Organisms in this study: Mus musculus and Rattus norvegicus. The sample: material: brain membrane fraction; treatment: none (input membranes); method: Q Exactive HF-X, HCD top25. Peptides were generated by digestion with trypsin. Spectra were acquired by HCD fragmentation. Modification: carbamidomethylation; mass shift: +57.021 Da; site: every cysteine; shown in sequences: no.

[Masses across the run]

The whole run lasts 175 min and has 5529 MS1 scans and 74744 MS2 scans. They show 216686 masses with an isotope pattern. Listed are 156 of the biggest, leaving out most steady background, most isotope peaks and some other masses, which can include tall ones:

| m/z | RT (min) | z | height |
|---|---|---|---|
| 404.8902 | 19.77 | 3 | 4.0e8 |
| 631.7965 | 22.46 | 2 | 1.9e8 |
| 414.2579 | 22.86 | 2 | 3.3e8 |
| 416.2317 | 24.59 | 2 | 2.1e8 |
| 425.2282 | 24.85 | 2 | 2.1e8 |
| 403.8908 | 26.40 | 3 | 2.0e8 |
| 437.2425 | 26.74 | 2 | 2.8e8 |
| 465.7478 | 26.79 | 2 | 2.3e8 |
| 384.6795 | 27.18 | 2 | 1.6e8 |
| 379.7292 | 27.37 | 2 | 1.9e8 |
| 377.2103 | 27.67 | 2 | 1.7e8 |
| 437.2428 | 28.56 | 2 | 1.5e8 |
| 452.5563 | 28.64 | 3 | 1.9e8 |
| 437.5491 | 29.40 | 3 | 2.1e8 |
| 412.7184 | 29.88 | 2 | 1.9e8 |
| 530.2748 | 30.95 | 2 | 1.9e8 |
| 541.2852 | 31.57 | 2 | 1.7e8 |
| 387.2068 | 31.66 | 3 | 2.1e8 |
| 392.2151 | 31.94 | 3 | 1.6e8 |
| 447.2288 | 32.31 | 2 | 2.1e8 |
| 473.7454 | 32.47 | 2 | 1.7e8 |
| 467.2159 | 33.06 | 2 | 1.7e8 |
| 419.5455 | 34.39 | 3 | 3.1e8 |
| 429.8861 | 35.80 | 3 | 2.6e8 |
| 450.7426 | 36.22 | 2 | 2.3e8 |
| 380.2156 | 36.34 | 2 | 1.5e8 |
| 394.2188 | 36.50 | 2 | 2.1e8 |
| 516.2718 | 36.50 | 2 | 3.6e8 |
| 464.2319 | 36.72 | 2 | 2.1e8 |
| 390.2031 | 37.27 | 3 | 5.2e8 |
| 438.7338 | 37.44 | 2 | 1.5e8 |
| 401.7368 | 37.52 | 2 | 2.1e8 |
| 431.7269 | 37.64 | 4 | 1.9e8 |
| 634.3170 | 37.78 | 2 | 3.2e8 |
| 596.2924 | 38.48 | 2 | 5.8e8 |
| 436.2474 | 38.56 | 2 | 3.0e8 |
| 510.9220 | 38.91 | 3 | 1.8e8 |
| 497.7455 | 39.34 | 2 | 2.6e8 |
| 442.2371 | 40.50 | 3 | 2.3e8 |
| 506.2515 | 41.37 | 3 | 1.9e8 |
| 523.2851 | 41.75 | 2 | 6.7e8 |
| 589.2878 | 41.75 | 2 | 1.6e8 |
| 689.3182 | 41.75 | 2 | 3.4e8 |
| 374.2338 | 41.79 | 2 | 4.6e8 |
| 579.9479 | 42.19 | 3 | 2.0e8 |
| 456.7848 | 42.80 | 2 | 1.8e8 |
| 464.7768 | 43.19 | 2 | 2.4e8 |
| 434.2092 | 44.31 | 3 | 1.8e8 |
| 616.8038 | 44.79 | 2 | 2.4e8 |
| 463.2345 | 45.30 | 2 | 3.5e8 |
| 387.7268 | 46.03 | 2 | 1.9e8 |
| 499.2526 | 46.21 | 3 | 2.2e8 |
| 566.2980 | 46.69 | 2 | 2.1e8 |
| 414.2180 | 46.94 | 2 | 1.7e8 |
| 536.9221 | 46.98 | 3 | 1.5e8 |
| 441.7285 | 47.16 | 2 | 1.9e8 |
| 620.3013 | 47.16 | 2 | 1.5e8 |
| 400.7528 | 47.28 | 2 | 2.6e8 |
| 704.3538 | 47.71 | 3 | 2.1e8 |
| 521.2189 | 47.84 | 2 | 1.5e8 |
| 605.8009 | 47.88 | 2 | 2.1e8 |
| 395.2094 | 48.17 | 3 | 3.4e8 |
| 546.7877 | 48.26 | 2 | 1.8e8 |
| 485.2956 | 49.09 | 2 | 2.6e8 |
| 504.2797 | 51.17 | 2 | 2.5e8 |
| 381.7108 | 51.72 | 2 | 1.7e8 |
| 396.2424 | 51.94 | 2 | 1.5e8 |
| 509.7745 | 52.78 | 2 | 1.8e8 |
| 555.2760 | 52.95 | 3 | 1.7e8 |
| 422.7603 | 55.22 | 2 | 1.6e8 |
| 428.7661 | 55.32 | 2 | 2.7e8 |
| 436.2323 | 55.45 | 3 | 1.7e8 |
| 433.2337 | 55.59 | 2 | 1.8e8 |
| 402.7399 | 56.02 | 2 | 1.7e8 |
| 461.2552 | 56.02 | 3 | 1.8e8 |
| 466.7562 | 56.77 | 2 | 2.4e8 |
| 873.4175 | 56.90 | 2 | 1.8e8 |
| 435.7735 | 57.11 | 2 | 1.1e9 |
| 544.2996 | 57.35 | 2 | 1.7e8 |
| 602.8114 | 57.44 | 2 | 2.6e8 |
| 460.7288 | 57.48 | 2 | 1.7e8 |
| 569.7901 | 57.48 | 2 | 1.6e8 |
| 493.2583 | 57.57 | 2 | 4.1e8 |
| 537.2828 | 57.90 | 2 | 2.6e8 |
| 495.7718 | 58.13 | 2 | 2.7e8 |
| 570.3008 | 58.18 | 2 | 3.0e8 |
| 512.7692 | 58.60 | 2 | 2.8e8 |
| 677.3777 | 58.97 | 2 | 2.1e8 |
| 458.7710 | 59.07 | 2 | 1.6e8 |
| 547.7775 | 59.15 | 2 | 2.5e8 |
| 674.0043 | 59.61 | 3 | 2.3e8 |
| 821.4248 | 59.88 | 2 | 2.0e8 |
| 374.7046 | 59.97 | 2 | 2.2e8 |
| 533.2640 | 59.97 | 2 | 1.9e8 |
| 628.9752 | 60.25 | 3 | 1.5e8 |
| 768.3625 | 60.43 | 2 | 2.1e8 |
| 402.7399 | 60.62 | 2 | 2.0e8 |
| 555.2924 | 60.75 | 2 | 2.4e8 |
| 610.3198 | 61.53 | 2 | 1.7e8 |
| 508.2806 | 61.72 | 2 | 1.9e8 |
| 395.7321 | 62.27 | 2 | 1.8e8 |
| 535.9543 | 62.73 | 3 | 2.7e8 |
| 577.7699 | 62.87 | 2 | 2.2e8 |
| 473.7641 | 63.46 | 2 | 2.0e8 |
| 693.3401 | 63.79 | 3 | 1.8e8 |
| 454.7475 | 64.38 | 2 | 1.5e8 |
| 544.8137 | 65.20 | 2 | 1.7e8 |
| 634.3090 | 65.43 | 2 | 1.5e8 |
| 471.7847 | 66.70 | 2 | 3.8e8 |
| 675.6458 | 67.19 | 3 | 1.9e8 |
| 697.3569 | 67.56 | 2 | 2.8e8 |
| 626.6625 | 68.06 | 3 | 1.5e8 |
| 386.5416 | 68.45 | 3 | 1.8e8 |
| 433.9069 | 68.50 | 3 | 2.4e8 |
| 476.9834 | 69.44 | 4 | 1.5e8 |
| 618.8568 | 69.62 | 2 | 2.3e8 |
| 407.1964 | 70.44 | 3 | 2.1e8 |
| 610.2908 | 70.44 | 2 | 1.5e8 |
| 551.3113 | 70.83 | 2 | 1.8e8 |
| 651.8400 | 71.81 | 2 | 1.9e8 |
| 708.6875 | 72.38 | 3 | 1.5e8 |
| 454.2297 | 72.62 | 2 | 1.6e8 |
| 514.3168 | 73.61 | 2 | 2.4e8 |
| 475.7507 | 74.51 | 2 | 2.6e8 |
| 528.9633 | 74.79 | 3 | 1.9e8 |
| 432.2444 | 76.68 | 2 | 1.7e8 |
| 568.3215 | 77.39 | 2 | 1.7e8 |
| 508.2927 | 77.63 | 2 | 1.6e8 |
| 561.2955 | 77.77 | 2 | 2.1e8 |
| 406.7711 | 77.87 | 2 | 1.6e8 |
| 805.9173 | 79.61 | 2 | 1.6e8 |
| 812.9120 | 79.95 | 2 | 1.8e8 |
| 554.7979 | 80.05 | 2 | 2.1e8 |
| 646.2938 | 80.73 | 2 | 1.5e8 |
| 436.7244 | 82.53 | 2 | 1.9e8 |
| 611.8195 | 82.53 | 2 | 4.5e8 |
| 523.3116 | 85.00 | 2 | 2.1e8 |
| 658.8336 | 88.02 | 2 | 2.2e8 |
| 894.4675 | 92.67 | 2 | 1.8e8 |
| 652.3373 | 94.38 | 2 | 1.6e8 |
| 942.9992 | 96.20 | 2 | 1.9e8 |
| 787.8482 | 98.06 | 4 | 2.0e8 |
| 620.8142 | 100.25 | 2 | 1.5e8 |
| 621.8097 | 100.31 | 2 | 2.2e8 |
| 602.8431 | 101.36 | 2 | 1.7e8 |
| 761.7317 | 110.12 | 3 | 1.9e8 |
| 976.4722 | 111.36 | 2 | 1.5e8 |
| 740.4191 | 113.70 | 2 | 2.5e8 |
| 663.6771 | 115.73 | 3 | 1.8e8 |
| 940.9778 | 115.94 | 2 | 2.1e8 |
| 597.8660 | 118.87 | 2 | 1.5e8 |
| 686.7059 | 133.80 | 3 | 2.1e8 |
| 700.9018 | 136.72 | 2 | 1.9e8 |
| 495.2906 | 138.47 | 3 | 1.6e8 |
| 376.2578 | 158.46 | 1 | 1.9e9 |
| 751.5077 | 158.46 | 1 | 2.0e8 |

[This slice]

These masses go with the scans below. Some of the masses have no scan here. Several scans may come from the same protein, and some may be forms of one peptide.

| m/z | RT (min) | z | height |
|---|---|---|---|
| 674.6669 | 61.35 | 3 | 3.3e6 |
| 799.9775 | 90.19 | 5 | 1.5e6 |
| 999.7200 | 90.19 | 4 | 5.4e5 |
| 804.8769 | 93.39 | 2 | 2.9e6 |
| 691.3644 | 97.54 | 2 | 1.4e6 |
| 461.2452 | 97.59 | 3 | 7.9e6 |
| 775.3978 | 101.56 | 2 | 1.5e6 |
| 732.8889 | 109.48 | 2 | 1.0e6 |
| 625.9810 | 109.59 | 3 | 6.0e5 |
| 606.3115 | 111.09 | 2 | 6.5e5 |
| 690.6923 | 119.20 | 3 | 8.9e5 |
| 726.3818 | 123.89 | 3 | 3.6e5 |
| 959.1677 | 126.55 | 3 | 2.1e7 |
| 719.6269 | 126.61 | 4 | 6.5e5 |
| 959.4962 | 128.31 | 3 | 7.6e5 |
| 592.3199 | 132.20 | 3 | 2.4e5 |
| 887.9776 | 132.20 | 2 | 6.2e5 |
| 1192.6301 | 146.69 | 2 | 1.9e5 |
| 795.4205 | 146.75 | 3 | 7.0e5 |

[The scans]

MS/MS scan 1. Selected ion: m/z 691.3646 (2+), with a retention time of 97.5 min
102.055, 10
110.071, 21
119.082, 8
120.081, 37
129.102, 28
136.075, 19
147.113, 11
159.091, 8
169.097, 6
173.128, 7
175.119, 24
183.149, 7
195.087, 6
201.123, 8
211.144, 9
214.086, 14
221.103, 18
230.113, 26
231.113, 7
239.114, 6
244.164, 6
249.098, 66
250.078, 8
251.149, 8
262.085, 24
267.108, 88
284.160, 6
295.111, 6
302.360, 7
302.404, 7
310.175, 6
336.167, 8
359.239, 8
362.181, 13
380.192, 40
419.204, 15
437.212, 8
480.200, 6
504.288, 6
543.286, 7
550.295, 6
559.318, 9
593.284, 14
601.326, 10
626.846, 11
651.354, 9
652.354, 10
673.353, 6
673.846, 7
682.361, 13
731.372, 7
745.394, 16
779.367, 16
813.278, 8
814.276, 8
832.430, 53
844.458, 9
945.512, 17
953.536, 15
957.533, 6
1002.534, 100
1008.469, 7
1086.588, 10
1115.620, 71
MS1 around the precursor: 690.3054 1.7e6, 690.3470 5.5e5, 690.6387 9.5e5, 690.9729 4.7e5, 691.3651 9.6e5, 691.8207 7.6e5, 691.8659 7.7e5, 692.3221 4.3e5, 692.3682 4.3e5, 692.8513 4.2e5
Leading candidate: EHLGLSWAELAR
Match confidence: almost certain, 99%
Could also be: none close
Source protein: Ankyrin-1 (Ank1, Q02357)
Explained peaks:
102.055, 10 (a1)
110.071, 21 (imm(H))
119.082, 8 (?)
120.081, 37 (?)
129.102, 28 (?)
136.075, 19 (?)
147.113, 11 (?)
159.091, 8 (imm(W))
169.097, 6 (?)
173.128, 7 (LS-CO internal)
175.119, 24 (y1)
183.149, 7 (?)
195.087, 6 (?)
201.123, 8 (LS internal)
211.144, 9 (?)
214.086, 14 (?)
221.103, 18 (?)
230.113, 26 (?)
231.113, 7 (?)
239.114, 6 (a2)
244.164, 6 (?)
249.098, 66 (b2-H2O)
250.078, 8 (?)
251.149, 8 (HL internal)
262.085, 24 (?)
267.108, 88 (b2)
284.160, 6 (?)
295.111, 6 (?)
302.360, 7 (?)
302.404, 7 (?)
310.175, 6 (?)
336.167, 8 (?)
359.239, 8 (y3)
362.181, 13 (b3-H2O)
380.192, 40 (b3)
419.204, 15 (b4-H2O)
437.212, 8 (b4)
480.200, 6 (?)
504.288, 6 (?)
543.286, 7 (?)
550.295, 6 (b5)
559.318, 9 (y5)
593.284, 14 (?)
601.326, 10 (?)
626.846, 11 (y11^2)
651.354, 9 (?)
652.354, 10 (?)
673.353, 6 (?)
673.846, 7 (?)
682.361, 13 (precursor-H2O^2)
731.372, 7 (?)
745.394, 16 (y6)
779.367, 16 (?)
813.278, 8 (?)
814.276, 8 (?)
832.430, 53 (y7)
844.458, 9 (?)
945.512, 17 (y8)
953.536, 15 (?)
957.533, 6 (?)
1002.534, 100 (y9)
1008.469, 7 (?)
1086.588, 10 (?)
1115.620, 71 (y10)

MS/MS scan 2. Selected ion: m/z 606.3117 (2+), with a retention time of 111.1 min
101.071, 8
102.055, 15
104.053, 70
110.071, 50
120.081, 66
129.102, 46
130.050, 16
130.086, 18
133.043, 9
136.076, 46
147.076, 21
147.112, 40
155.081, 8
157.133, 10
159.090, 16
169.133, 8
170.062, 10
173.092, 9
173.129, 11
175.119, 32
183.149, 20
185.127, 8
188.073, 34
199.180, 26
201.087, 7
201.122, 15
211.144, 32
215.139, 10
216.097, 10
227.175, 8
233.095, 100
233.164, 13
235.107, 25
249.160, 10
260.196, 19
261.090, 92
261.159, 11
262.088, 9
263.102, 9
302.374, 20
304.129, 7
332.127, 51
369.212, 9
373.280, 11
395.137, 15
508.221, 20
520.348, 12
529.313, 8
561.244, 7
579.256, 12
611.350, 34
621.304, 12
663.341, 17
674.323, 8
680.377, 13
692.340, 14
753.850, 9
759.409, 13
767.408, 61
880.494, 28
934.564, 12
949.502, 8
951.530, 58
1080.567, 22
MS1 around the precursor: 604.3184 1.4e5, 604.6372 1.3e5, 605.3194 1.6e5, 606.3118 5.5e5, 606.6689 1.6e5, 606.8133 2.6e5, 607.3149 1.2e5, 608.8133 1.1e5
Leading candidate: MEALSCFLIK
Match confidence: almost certain, 99%
Could also be: none close
Source protein: Protein TANC1 (Tanc1, Q0VGY8)
Explained peaks:
101.071, 8 (?)
102.055, 15 (imm(E))
104.053, 70 (imm(M))
110.071, 50 (?)
120.081, 66 (imm(F))
129.102, 46 (y1-H2O)
130.050, 16 (?)
130.086, 18 (y1-NH3)
133.043, 9 (imm(C(cam)))
136.076, 46 (?)
147.076, 21 (?)
147.112, 40 (y1)
155.081, 8 (?)
157.133, 10 (AL-CO internal)
159.090, 16 (?)
169.133, 8 (?)
170.062, 10 (?)
173.092, 9 (EA-CO internal)
173.129, 11 (LS-CO internal)
175.119, 32 (?)
183.149, 20 (?)
185.127, 8 (AL internal)
188.073, 34 (?)
199.180, 26 (LI-CO internal)
201.087, 7 (EA internal)
201.122, 15 (LS internal)
211.144, 32 (?)
215.139, 10 (?)
216.097, 10 (?)
227.175, 8 (LI internal)
233.095, 100 (a2)
233.164, 13 (FL-CO internal)
235.107, 25 (?)
249.160, 10 (?)
260.196, 19 (y2)
261.090, 92 (b2)
261.159, 11 (FL internal)
262.088, 9 (b2 iso1)
263.102, 9 (?)
302.374, 20 (?)
304.129, 7 (a3)
332.127, 51 (b3)
369.212, 9 (?)
373.280, 11 (y3)
395.137, 15 (SCF internal)
508.221, 20 (LSCF internal)
520.348, 12 (y4)
529.313, 8 (?)
561.244, 7 (?)
579.256, 12 (?)
611.350, 34 (?)
621.304, 12 (?)
663.341, 17 (?)
674.323, 8 (?)
680.377, 13 (y5)
692.340, 14 (?)
753.850, 9 (?)
759.409, 13 (?)
767.408, 61 (y6)
880.494, 28 (y7)
934.564, 12 (?)
949.502, 8 (?)
951.530, 58 (y8)
1080.567, 22 (y9)

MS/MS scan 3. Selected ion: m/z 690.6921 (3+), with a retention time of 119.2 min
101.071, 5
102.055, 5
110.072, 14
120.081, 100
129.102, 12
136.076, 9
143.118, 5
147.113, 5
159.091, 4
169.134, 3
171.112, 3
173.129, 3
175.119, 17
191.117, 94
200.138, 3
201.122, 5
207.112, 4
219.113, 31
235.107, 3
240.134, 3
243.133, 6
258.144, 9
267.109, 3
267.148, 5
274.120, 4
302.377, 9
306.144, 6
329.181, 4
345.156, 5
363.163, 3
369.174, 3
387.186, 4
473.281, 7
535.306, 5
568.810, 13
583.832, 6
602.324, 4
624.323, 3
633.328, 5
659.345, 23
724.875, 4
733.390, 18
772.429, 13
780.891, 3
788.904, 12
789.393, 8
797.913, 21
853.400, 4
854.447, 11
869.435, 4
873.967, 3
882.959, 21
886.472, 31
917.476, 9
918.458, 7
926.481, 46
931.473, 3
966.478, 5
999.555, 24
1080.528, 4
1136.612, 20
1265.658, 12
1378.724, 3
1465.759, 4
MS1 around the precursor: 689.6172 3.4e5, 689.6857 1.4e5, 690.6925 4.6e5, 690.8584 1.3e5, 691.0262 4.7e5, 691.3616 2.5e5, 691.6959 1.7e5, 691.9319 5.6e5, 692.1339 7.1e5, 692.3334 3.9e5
Leading candidate: AFSGLESLEHLNLGENAIR
Match confidence: almost certain, 99%
Could also be: none close
Source protein: Leucine-rich repeats and immunoglobulin-like domains protein 1 (Lrig1, P70193)
Explained peaks:
101.071, 5 (?)
102.055, 5 (imm(E))
110.072, 14 (imm(H))
120.081, 100 (imm(F))
129.102, 12 (?)
136.076, 9 (?)
143.118, 5 (GL-CO internal)
147.113, 5 (?)
159.091, 4 (?)
169.134, 3 (?)
171.112, 3 (GL internal)
173.129, 3 (SL-CO internal)
175.119, 17 (y1)
191.117, 94 (a2)
200.138, 3 (?)
201.122, 5 (SL internal)
207.112, 4 (FS-CO internal)
219.113, 31 (b2)
235.107, 3 (FS internal)
240.134, 3 (SGL-H2O internal)
243.133, 6 (LE internal)
258.144, 9 (SGL internal)
267.109, 3 (EH internal)
267.148, 5 (?)
274.120, 4 (?)
302.377, 9 (?)
306.144, 6 (b3)
329.181, 4 (?)
345.156, 5 (b4-H2O)
363.163, 3 (b4)
369.174, 3 (?)
387.186, 4 (SGLE internal)
473.281, 7 (y4)
535.306, 5 (?)
568.810, 13 (y10^2)
583.832, 6 (?)
602.324, 4 (y5)
624.323, 3 (y11-H2O^2)
633.328, 5 (y11^2)
659.345, 23 (y6)
724.875, 4 (y13-NH3^2)
733.390, 18 (y13^2)
772.429, 13 (y7)
780.891, 3 (?)
788.904, 12 (y14-H2O^2)
789.393, 8 (y14-NH3^2)
797.913, 21 (y14^2)
853.400, 4 (?)
854.447, 11 (y15^2)
869.435, 4 (y8-NH3)
873.967, 3 (y16-H2O^2)
882.959, 21 (y16^2)
886.472, 31 (y8)
917.476, 9 (y17-H2O^2)
918.458, 7 (?)
926.481, 46 (y17^2)
931.473, 3 (?)
966.478, 5 (?)
999.555, 24 (y9)
1080.528, 4 (?)
1136.612, 20 (y10)
1265.658, 12 (y11)
1378.724, 3 (y12)
1465.759, 4 (y13)

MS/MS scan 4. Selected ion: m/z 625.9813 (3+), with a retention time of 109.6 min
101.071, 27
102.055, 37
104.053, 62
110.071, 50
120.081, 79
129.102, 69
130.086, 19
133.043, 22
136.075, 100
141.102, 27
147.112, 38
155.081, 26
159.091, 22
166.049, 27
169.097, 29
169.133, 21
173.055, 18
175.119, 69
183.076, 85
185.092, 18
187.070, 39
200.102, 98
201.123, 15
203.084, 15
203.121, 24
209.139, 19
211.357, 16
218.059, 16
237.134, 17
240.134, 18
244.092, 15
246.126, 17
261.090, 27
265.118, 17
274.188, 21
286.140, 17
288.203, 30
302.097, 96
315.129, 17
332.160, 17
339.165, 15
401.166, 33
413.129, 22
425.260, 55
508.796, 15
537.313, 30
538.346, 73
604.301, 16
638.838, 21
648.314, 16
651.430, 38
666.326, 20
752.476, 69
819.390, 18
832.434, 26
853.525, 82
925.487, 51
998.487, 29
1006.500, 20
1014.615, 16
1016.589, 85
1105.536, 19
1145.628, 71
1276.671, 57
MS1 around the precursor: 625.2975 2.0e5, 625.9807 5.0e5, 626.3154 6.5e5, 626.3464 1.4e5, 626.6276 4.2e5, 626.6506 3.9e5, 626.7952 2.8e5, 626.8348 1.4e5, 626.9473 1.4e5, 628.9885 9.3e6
Leading candidate: AQDGEVMEYTTILHLR
Match confidence: almost certain, 99%
Could also be: none close
Source protein: Leucine-rich repeats and immunoglobulin-like domains protein 1 (Lrig1, P70193)
Explained peaks:
101.071, 27 (imm(Q))
102.055, 37 (imm(E))
104.053, 62 (imm(M))
110.071, 50 (imm(H))
120.081, 79 (?)
129.102, 69 (?)
130.086, 19 (?)
133.043, 22 (?)
136.075, 100 (imm(Y))
141.102, 27 (?)
147.112, 38 (?)
155.081, 26 (?)
159.091, 22 (?)
166.049, 27 (?)
169.097, 29 (?)
169.133, 21 (?)
173.055, 18 (DG internal)
175.119, 69 (y1)
183.076, 85 (b2-NH3)
185.092, 18 (?)
187.070, 39 (GE internal)
200.102, 98 (b2)
201.123, 15 (?)
203.084, 15 (?)
203.121, 24 (?)
209.139, 19 (?)
211.357, 16 (?)
218.059, 16 (?)
237.134, 17 (?)
240.134, 18 (?)
244.092, 15 (QD internal)
246.126, 17 (?)
261.090, 27 (ME internal)
265.118, 17 (YT internal)
274.188, 21 (?)
286.140, 17 (GEV internal)
288.203, 30 (y2)
302.097, 96 (DGE internal)
315.129, 17 (b3)
332.160, 17 (?)
339.165, 15 (?)
401.166, 33 (DGEV internal)
413.129, 22 (?)
425.260, 55 (y3)
508.796, 15 (y8^2)
537.313, 30 (?)
538.346, 73 (y4)
604.301, 16 (?)
638.838, 21 (y10^2)
648.314, 16 (?)
651.430, 38 (y5)
666.326, 20 (?)
752.476, 69 (y6)
819.390, 18 (?)
832.434, 26 (?)
853.525, 82 (y7)
925.487, 51 (?)
998.487, 29 (?)
1006.500, 20 (?)
1014.615, 16 (?)
1016.589, 85 (y8)
1105.536, 19 (?)
1145.628, 71 (y9)
1276.671, 57 (y10)

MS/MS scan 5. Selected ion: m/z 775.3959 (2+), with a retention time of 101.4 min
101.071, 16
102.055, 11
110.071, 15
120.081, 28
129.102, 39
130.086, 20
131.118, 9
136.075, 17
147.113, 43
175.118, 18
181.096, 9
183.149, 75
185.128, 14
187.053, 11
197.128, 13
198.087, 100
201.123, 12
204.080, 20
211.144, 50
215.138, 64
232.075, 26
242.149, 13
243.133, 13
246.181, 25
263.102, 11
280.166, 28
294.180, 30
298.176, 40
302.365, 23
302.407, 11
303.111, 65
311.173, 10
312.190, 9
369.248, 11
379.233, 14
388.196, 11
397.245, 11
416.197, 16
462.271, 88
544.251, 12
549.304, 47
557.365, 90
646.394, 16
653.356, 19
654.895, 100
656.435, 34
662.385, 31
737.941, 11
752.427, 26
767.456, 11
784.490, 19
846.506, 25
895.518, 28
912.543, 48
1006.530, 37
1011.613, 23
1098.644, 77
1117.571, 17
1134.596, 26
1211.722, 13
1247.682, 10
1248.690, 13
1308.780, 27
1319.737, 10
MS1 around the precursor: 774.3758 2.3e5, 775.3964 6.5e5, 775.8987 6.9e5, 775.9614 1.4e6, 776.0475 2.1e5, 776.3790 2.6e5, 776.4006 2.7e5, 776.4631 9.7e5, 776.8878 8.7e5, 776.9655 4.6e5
Leading candidate: unidentified

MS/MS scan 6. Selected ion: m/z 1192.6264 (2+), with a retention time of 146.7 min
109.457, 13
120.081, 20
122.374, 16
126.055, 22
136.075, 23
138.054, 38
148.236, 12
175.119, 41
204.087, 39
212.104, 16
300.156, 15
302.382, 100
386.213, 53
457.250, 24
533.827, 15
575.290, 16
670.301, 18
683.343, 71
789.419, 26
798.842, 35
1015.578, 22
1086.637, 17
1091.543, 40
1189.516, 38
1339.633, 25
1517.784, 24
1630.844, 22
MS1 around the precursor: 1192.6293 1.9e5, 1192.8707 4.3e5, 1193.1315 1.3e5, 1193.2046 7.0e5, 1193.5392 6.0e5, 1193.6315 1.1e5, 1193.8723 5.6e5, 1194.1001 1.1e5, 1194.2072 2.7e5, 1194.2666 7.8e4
Leading candidate: VENPNSLLDQSTALLTLWVDR
Match confidence: highly likely, 90%
Could also be: none close
Source protein: Ankyrin-1 (Ank1, Q02357)
Explained peaks:
109.457, 13 (?)
120.081, 20 (?)
122.374, 16 (?)
126.055, 22 (?)
136.075, 23 (?)
138.054, 38 (?)
148.236, 12 (?)
175.119, 41 (y1)
204.087, 39 (?)
212.104, 16 (?)
300.156, 15 (?)
302.382, 100 (?)
386.213, 53 (?)
457.250, 24 (?)
533.827, 15 (?)
575.290, 16 (y4)
670.301, 18 (?)
683.343, 71 (?)
789.419, 26 (y6)
798.842, 35 (?)
1015.578, 22 (y8)
1086.637, 17 (y9)
1091.543, 40 (?)
1189.516, 38 (?)
1339.633, 25 (?)
1517.784, 24 (y13)
1630.844, 22 (y14)

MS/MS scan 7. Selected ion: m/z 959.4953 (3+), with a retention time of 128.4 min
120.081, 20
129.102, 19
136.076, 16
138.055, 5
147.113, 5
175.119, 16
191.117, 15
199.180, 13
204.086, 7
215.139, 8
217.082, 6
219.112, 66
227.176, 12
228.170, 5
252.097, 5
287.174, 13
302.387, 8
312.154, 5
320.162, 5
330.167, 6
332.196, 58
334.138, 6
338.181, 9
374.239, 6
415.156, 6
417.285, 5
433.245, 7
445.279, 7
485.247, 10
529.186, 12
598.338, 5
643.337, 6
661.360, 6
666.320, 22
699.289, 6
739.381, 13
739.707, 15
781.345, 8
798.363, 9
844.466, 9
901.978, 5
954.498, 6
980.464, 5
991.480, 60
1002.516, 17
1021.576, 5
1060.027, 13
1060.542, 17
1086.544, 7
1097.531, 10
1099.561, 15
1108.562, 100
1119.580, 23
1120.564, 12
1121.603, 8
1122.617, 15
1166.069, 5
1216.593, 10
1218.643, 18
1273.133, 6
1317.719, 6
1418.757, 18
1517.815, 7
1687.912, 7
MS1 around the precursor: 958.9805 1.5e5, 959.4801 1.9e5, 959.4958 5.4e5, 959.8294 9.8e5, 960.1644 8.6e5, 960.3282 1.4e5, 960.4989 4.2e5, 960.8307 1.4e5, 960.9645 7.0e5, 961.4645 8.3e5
Leading candidate: FAILTDPN[+0.9840]SNDGLVTVVKPIDFETNR
Match confidence: highly likely, 90%
Could also be: FAILTDPNSN[+0.9840]DGLVTVVKPIDFETNR (less likely, 10%)
The fragments leave the site open.
Source protein: Cadherin-2 (Cdh2, P15116)
Explained peaks for the first candidate:
120.081, 20 (imm(F))
129.102, 19 (?)
136.076, 16 (?)
138.055, 5 (?)
147.113, 5 (?)
175.119, 16 (y1)
191.117, 15 (a2)
199.180, 13 (IL-CO internal)
204.086, 7 (?)
215.139, 8 (LT internal)
217.082, 6 (TD internal)
219.112, 66 (b2)
227.176, 12 (IL internal)
228.170, 5 (VK internal)
252.097, 5 (?)
287.174, 13 (?)
302.387, 8 (?)
312.154, 5 (LTD-H2O internal)
320.162, 5 (?)
330.167, 6 (LTD internal)
332.196, 58 (b3)
334.138, 6 (?)
338.181, 9 (?)
374.239, 6 (?)
415.156, 6 (?)
417.285, 5 (a4)
433.245, 7 (?)
445.279, 7 (b4)
485.247, 10 (?)
529.186, 12 (PN[+0.9840]SND internal)
598.338, 5 (?)
643.337, 6 (b6-H2O)
661.360, 6 (b6)
666.320, 22 (y5)
699.289, 6 (?)
739.381, 13 (?)
739.707, 15 (?)
781.345, 8 (y6)
798.363, 9 (?)
844.466, 9 (y15^2)
901.978, 5 (y16^2)
954.498, 6 (?)
980.464, 5 (?)
991.480, 60 (y8)
1002.516, 17 (y18^2)
1021.576, 5 (?)
1060.027, 13 (y19^2)
1060.542, 17 (y19^2 iso1)
1086.544, 7 (?)
1097.531, 10 (?)
1099.561, 15 (y20-H2O^2)
1108.562, 100 (y20^2)
1119.580, 23 (y9)
1120.564, 12 (?)
1121.603, 8 (?)
1122.617, 15 (?)
1166.069, 5 (y21^2)
1216.593, 10 (y22^2)
1218.643, 18 (y10)
1273.133, 6 (y23^2)
1317.719, 6 (y11)
1418.757, 18 (y12)
1517.815, 7 (y13)
1687.912, 7 (y15)

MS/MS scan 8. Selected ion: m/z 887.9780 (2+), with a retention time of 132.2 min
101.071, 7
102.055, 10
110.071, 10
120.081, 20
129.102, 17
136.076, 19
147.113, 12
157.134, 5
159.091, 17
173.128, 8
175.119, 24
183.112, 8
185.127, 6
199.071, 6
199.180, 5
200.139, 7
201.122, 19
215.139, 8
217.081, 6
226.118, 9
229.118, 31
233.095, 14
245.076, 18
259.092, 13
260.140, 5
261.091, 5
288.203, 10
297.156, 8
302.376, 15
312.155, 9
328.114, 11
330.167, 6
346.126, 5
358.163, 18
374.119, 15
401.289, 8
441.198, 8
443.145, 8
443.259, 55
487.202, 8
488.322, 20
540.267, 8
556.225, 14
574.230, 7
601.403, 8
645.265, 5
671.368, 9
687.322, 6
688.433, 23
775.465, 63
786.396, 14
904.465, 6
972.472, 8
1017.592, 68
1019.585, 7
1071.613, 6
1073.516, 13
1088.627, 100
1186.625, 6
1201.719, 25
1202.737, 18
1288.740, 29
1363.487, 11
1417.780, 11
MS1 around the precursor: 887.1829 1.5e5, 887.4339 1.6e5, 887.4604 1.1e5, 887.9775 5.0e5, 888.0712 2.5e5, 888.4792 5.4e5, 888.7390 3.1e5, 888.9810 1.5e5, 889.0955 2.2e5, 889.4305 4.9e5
Leading candidate: LDEESLAELSSLSILR
Match confidence: almost certain, 99%
Could also be: none close
Source protein: Leucine-rich repeats and immunoglobulin-like domains protein 1 (Lrig1, P70193)
Explained peaks:
101.071, 7 (?)
102.055, 10 (imm(E))
110.071, 10 (?)
120.081, 20 (?)
129.102, 17 (?)
136.076, 19 (?)
147.113, 12 (?)
157.134, 5 (LA-CO internal)
159.091, 17 (?)
173.128, 8 (?)
175.119, 24 (y1)
183.112, 8 (?)
185.127, 6 (LA internal)
199.071, 6 (ES-H2O internal)
199.180, 5 (?)
200.139, 7 (?)
201.122, 19 (a2)
215.139, 8 (?)
217.081, 6 (ES internal)
226.118, 9 (?)
229.118, 31 (b2)
233.095, 14 (?)
245.076, 18 (DE internal)
259.092, 13 (EE internal)
260.140, 5 (?)
261.091, 5 (?)
288.203, 10 (y2)
297.156, 8 (?)
302.376, 15 (?)
312.155, 9 (?)
328.114, 11 (EES-H2O internal)
330.167, 6 (a3)
346.126, 5 (EES internal)
358.163, 18 (b3)
374.119, 15 (DEE internal)
401.289, 8 (y3)
441.198, 8 (?)
443.145, 8 (?)
443.259, 55 (?)
487.202, 8 (b4)
488.322, 20 (y4)
540.267, 8 (?)
556.225, 14 (b5-H2O)
574.230, 7 (b5)
601.403, 8 (y5)
645.265, 5 (?)
671.368, 9 (?)
687.322, 6 (b6)
688.433, 23 (y6)
775.465, 63 (y7)
786.396, 14 (?)
904.465, 6 (?)
972.472, 8 (?)
1017.592, 68 (y9)
1019.585, 7 (?)
1071.613, 6 (y10-NH3)
1073.516, 13 (?)
1088.627, 100 (y10)
1186.625, 6 (?)
1201.719, 25 (y11)
1202.737, 18 (y11 iso1)
1288.740, 29 (y12)
1363.487, 11 (?)
1417.780, 11 (y13)

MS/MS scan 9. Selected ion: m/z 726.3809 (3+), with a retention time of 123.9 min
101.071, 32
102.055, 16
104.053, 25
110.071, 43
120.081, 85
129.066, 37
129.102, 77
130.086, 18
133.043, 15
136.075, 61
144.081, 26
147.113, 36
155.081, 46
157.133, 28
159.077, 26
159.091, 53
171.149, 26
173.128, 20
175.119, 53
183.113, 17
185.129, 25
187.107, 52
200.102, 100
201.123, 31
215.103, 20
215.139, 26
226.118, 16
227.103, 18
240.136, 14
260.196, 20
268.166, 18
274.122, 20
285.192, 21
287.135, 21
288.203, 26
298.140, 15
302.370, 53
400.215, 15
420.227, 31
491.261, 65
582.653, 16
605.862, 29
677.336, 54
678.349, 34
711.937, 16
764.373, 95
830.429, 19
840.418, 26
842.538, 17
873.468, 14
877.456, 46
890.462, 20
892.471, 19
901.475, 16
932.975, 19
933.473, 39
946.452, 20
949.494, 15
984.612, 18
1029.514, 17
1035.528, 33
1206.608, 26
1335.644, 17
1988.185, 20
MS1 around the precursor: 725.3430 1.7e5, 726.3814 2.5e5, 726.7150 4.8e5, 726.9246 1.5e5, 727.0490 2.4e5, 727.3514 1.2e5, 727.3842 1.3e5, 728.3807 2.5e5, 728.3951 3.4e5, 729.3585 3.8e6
Leading candidate: GAALSSLDKEGLSALSWACLK
Match confidence: almost certain, 99%
Could also be: none close
Source protein: Protein TANC1 (Tanc1, Q0VGY8)
Explained peaks:
101.071, 32 (a2)
102.055, 16 (imm(E))
104.053, 25 (?)
110.071, 43 (?)
120.081, 85 (?)
129.066, 37 (b2)
129.102, 77 (y1-H2O)
130.086, 18 (y1-NH3)
133.043, 15 (imm(C(cam)))
136.075, 61 (?)
144.081, 26 (?)
147.113, 36 (y1)
155.081, 46 (?)
157.133, 28 (?)
159.077, 26 (?)
159.091, 53 (imm(W))
171.149, 26 (?)
173.128, 20 (?)
175.119, 53 (?)
183.113, 17 (?)
185.129, 25 (?)
187.107, 52 (?)
200.102, 100 (b3)
201.123, 31 (?)
215.103, 20 (?)
215.139, 26 (?)
226.118, 16 (?)
227.103, 18 (?)
240.136, 14 (?)
260.196, 20 (y2)
268.166, 18 (?)
274.122, 20 (?)
285.192, 21 (?)
287.135, 21 (?)
288.203, 26 (?)
298.140, 15 (?)
302.370, 53 (?)
400.215, 15 (b5)
420.227, 31 (y3)
491.261, 65 (y4)
582.653, 16 (?)
605.862, 29 (?)
677.336, 54 (y5)
678.349, 34 (y5 iso1)
711.937, 16 (?)
764.373, 95 (y6)
830.429, 19 (?)
840.418, 26 (?)
842.538, 17 (?)
873.468, 14 (?)
877.456, 46 (y7)
890.462, 20 (?)
892.471, 19 (?)
901.475, 16 (?)
932.975, 19 (y17^2)
933.473, 39 (y17^2 iso1)
946.452, 20 (?)
949.494, 15 (?)
984.612, 18 (?)
1029.514, 17 (b11)
1035.528, 33 (y9)
1206.608, 26 (?)
1335.644, 17 (?)
1988.185, 20 (?)

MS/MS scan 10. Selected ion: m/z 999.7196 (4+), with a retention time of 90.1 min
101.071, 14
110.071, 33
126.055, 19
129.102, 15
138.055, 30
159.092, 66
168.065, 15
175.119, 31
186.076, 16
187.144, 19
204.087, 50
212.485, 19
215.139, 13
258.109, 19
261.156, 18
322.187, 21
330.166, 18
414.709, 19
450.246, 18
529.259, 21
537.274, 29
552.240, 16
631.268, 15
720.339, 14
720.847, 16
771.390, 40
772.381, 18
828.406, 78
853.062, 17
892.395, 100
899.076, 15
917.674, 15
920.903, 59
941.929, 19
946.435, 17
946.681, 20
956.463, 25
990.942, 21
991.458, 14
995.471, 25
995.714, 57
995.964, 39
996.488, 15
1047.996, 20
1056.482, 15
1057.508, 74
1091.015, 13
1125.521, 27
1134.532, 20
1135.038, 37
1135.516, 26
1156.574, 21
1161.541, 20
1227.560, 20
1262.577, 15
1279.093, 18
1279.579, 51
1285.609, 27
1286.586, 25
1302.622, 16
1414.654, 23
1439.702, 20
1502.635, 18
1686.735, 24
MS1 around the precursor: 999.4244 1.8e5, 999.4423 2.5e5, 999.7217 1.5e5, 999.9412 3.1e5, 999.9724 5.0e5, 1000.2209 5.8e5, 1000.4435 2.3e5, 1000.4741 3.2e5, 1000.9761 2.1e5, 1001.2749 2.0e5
Leading candidate: TLDWDKQGSTAVHPQEATQSSWQEEVTQGPHSFQR
Match confidence: almost certain, 99%
Could also be: none close
Source protein: Ankyrin-1 (Ank1, Q02357)
Explained peaks:
101.071, 14 (imm(Q))
110.071, 33 (imm(H))
126.055, 19 (?)
129.102, 15 (?)
138.055, 30 (?)
159.092, 66 (imm(W))
168.065, 15 (?)
175.119, 31 (y1)
186.076, 16 (?)
187.144, 19 (a2)
204.087, 50 (?)
212.485, 19 (?)
215.139, 13 (b2)
258.109, 19 (QE internal)
261.156, 18 (?)
322.187, 21 (?)
330.166, 18 (b3)
414.709, 19 (y7^2)
450.246, 18 (y3)
529.259, 21 (y9^2)
537.274, 29 (y4)
552.240, 16 (?)
631.268, 15 (b5)
720.339, 14 (b13^2)
720.847, 16 (b13^2 iso1)
771.390, 40 (y6)
772.381, 18 (y6 iso1)
828.406, 78 (y7)
853.062, 17 (y22^3)
892.395, 100 (?)
899.076, 15 (?)
917.674, 15 (?)
920.903, 59 (?)
941.929, 19 (?)
946.435, 17 (?)
946.681, 20 (?)
956.463, 25 (y8)
990.942, 21 (?)
991.458, 14 (?)
995.471, 25 (precursor-NH3^4)
995.714, 57 (precursor-NH3^4 iso1)
995.964, 39 (precursor-NH3^4 iso2)
996.488, 15 (?)
1047.996, 20 (?)
1056.482, 15 (?)
1057.508, 74 (y9)
1091.015, 13 (b20^2)
1125.521, 27 (b21-H2O^2)
1134.532, 20 (b21^2)
1135.038, 37 (b21^2 iso1)
1135.516, 26 (?)
1156.574, 21 (y10)
1161.541, 20 (?)
1227.560, 20 (b22^2)
1262.577, 15 (?)
1279.093, 18 (y22^2)
1279.579, 51 (y22^2 iso1)
1285.609, 27 (y11)
1286.586, 25 (?)
1302.622, 16 (b12)
1414.654, 23 (y12)
1439.702, 20 (b13)
1502.635, 18 (?)
1686.735, 24 (?)

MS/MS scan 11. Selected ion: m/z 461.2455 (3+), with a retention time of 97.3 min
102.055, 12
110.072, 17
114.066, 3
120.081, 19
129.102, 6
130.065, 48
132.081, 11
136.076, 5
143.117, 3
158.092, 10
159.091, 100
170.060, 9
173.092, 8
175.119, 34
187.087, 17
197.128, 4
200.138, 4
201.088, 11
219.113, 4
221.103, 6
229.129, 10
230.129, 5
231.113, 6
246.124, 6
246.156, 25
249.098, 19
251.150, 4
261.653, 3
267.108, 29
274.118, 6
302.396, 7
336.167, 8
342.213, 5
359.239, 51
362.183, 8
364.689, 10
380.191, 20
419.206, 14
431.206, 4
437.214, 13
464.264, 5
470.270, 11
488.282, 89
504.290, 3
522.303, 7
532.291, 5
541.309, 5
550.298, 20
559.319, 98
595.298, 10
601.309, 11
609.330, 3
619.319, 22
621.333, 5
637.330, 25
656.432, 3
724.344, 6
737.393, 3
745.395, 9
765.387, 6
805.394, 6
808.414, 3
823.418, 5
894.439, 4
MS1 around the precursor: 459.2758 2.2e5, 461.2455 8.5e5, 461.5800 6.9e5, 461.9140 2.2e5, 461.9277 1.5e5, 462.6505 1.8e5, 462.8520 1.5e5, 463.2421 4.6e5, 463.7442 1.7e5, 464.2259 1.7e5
Same neutral mass as scan 1, in a different charge state and at about the same time. Shared peaks include scan 1's b2, b3, b4, b5, y1, y3, y5 and y6.
Leading candidate: EHLGLSWAELAR
Match confidence: almost certain, 99%
Could also be: none close
Source protein: Ankyrin-1 (Ank1, Q02357)
Explained peaks:
102.055, 12 (a1)
110.072, 17 (imm(H))
114.066, 3 (?)
120.081, 19 (?)
129.102, 6 (?)
130.065, 48 (?)
132.081, 11 (?)
136.076, 5 (?)
143.117, 3 (?)
158.092, 10 (y1-NH3)
159.091, 100 (imm(W))
170.060, 9 (?)
173.092, 8 (AE-CO internal)
175.119, 34 (y1)
187.087, 17 (?)
197.128, 4 (?)
200.138, 4 (?)
201.088, 11 (AE internal)
219.113, 4 (b4^2)
221.103, 6 (?)
229.129, 10 (y2-NH3)
230.129, 5 (?)
231.113, 6 (?)
246.124, 6 (SW-CO internal)
246.156, 25 (y2)
249.098, 19 (b2-H2O)
251.150, 4 (HL internal)
261.653, 3 (?)
267.108, 29 (b2)
274.118, 6 (SW internal)
302.396, 7 (?)
336.167, 8 (?)
342.213, 5 (y3-NH3)
359.239, 51 (y3)
362.183, 8 (b3-H2O)
364.689, 10 (y6-NH3^2)
380.191, 20 (b3)
419.206, 14 (b4-H2O)
431.206, 4 (?)
437.214, 13 (b4)
464.264, 5 (?)
470.270, 11 (y4-H2O)
488.282, 89 (y4)
504.290, 3 (?)
522.303, 7 (a5)
532.291, 5 (b5-H2O)
541.309, 5 (y5-H2O)
550.298, 20 (b5)
559.319, 98 (y5)
595.298, 10 (b11-H2O^2)
601.309, 11 (?)
609.330, 3 (a6)
619.319, 22 (b6-H2O)
621.333, 5 (?)
637.330, 25 (b6)
656.432, 3 (?)
724.344, 6 (?)
737.393, 3 (?)
745.395, 9 (y6)
765.387, 6 (?)
805.394, 6 (b7-H2O)
808.414, 3 (?)
823.418, 5 (?)
894.439, 4 (b8)

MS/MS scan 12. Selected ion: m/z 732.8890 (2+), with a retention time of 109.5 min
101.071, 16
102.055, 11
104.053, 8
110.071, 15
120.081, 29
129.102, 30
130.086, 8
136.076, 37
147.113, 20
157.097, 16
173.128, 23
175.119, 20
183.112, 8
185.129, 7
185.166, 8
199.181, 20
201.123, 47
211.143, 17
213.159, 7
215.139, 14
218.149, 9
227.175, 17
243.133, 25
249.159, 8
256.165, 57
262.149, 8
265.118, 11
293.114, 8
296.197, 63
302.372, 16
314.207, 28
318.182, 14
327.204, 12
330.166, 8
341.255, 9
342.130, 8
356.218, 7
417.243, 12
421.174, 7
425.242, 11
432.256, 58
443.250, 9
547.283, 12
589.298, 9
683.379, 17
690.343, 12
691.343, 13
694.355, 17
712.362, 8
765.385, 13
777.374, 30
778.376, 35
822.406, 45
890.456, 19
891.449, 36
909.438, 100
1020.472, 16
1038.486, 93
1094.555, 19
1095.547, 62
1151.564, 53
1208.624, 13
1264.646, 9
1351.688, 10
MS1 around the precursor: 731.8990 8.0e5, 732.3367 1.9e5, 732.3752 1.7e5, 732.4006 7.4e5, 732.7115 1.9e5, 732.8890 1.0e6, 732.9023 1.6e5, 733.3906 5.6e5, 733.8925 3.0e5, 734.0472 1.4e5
Leading candidate: ISILESGAFDGLSR
Match confidence: almost certain, 99%
Could also be: none close
Source protein: Leucine-rich repeats and immunoglobulin-like domains protein 1 (Lrig1, P70193)
Explained peaks:
101.071, 16 (?)
102.055, 11 (imm(E))
104.053, 8 (?)
110.071, 15 (?)
120.081, 29 (imm(F))
129.102, 30 (?)
130.086, 8 (?)
136.076, 37 (?)
147.113, 20 (?)
157.097, 16 (?)
173.128, 23 (a2)
175.119, 20 (y1)
183.112, 8 (b2-H2O)
185.129, 7 (?)
185.166, 8 (?)
199.181, 20 (IL-CO internal)
201.123, 47 (b2)
211.143, 17 (?)
213.159, 7 (?)
215.139, 14 (LE-CO internal)
218.149, 9 (?)
227.175, 17 (IL internal)
243.133, 25 (LE internal)
249.159, 8 (?)
256.165, 57 (?)
262.149, 8 (y2)
265.118, 11 (?)
293.114, 8 (?)
296.197, 63 (b3-H2O)
302.372, 16 (?)
314.207, 28 (b3)
318.182, 14 (?)
327.204, 12 (?)
330.166, 8 (LES internal)
341.255, 9 (?)
342.130, 8 (?)
356.218, 7 (ILE internal)
417.243, 12 (?)
421.174, 7 (?)
425.242, 11 (?)
432.256, 58 (y4)
443.250, 9 (SILE internal)
547.283, 12 (y5)
589.298, 9 (?)
683.379, 17 (?)
690.343, 12 (?)
691.343, 13 (?)
694.355, 17 (y6)
712.362, 8 (?)
765.385, 13 (y7)
777.374, 30 (?)
778.376, 35 (?)
822.406, 45 (y8)
890.456, 19 (?)
891.449, 36 (?)
909.438, 100 (y9)
1020.472, 16 (y10-H2O)
1038.486, 93 (y10)
1094.555, 19 (?)
1095.547, 62 (?)
1151.564, 53 (y11)
1208.624, 13 (?)
1264.646, 9 (y12)
1351.688, 10 (y13)

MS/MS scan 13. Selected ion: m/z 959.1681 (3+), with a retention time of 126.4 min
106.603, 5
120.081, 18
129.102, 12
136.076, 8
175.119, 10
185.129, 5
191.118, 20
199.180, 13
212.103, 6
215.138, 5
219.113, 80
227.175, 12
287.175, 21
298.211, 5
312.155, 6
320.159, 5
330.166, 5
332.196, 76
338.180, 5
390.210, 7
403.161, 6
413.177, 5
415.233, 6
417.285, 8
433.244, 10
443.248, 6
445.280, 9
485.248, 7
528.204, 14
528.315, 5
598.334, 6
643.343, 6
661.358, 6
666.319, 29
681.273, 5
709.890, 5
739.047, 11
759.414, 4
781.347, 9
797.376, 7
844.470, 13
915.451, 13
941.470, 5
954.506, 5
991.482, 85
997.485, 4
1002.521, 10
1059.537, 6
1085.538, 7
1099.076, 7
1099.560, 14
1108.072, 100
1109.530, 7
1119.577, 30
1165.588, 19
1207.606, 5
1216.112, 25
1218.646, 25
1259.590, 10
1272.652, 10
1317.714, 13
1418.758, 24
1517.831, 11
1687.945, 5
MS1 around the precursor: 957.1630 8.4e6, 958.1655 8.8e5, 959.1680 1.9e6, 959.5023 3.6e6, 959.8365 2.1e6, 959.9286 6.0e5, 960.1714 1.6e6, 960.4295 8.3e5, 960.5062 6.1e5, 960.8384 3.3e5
Relative to scan 7, this peptide measures about 0.98 Da lighter. Recurring here: scan 7's y9, y10, y11, y12, y13, y15, y15^2 and y18^2. Shifted by that mass, divided by the ion's charge: scan 7's y19^2 to 1059.537, y20^2 to 1108.072, y21^2 to 1165.588, y22^2 to 1216.112, y23^2 to 1272.652.
Leading candidate: FAILTDPNSNDGLVTVVKPIDFETNR
Match confidence: almost certain, 99%
Could also be: none close
Source protein: Cadherin-2 (Cdh2, P15116)
Explained peaks:
106.603, 5 (?)
120.081, 18 (imm(F))
129.102, 12 (?)
136.076, 8 (?)
175.119, 10 (y1)
185.129, 5 (AI internal)
191.118, 20 (a2)
199.180, 13 (IL-CO internal)
212.103, 6 (PN internal)
215.138, 5 (LT internal)
219.113, 80 (b2)
227.175, 12 (IL internal)
287.175, 21 (?)
298.211, 5 (AIL internal)
312.155, 6 (LTD-H2O internal)
320.159, 5 (?)
330.166, 5 (LTD internal)
332.196, 76 (b3)
338.180, 5 (?)
390.210, 7 (y3)
403.161, 6 (?)
413.177, 5 (PNSN internal)
415.233, 6 (?)
417.285, 8 (a4)
433.244, 10 (?)
443.248, 6 (ILTD internal)
445.280, 9 (b4)
485.248, 7 (?)
528.204, 14 (PNSND internal)
528.315, 5 (b5-H2O)
598.334, 6 (?)
643.343, 6 (b6-H2O)
661.358, 6 (b6)
666.319, 29 (y5)
681.273, 5 (?)
709.890, 5 (y12^2)
739.047, 11 (?)
759.414, 4 (y13^2)
781.347, 9 (y6)
797.376, 7 (?)
844.470, 13 (y15^2)
915.451, 13 (?)
941.470, 5 (b9-H2O)
954.506, 5 (?)
991.482, 85 (y8)
997.485, 4 (?)
1002.521, 10 (y18^2)
1059.537, 6 (y19^2)
1085.538, 7 (?)
1099.076, 7 (?)
1099.560, 14 (y20-NH3^2)
1108.072, 100 (y20^2)
1109.530, 7 (?)
1119.577, 30 (y9)
1165.588, 19 (y21^2)
1207.606, 5 (?)
1216.112, 25 (y22^2)
1218.646, 25 (y10)
1259.590, 10 (?)
1272.652, 10 (y23^2)
1317.714, 13 (y11)
1418.758, 24 (y12)
1517.831, 11 (y13)
1687.945, 5 (y15)

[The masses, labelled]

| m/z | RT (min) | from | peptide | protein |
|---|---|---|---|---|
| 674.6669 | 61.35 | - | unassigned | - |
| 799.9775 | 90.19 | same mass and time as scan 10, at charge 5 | TLDWDKQGSTAVHPQEATQSSWQEEVTQGPHSFQR | Ank1 |
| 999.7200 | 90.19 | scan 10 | TLDWDKQGSTAVHPQEATQSSWQEEVTQGPHSFQR | Ank1 |
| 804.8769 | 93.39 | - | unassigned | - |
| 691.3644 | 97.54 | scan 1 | EHLGLSWAELAR | Ank1 |
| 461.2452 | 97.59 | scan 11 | EHLGLSWAELAR | Ank1 |
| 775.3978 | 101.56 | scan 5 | unassigned | - |
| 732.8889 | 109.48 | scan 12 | ISILESGAFDGLSR | Lrig1 |
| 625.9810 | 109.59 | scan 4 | AQDGEVMEYTTILHLR | Lrig1 |
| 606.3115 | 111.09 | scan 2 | MEALSCFLIK | Tanc1 |
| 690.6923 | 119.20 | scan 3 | AFSGLESLEHLNLGENAIR | Lrig1 |
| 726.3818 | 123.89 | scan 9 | GAALSSLDKEGLSALSWACLK | Tanc1 |
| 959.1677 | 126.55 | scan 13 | FAILTDPNSNDGLVTVVKPIDFETNR | Cdh2 |
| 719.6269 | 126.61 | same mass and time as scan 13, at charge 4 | FAILTDPNSNDGLVTVVKPIDFETNR | Cdh2 |
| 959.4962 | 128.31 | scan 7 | FAILTDPN[+0.9840]SNDGLVTVVKPIDFETNR (site uncertain) | Cdh2 |
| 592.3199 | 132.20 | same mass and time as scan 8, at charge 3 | LDEESLAELSSLSILR | Lrig1 |
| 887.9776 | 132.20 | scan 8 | LDEESLAELSSLSILR | Lrig1 |
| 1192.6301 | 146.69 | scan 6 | VENPNSLLDQSTALLTLWVDR | Ank1 |
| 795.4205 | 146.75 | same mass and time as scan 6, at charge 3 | VENPNSLLDQSTALLTLWVDR | Ank1 |

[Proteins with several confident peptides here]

- Scans 1, 6, 10 and 11: 3 peptides of Ankyrin-1 (Ank1, Q02357). These scans cover residues 1408-1419, 1433-1453 and 1689-1723 of its 1862 residues.
- Scans 2 and 9: 2 peptides of Protein TANC1 (Tanc1, Q0VGY8). These scans cover residues 792-801 and 1165-1185 of its 1856 residues.
- Scans 3, 4, 8 and 12: 4 peptides of Leucine-rich repeats and immunoglobulin-like domains protein 1 (Lrig1, P70193). These scans cover residues 177-190, 324-339, 403-421 and 552-567 of its 1091 residues.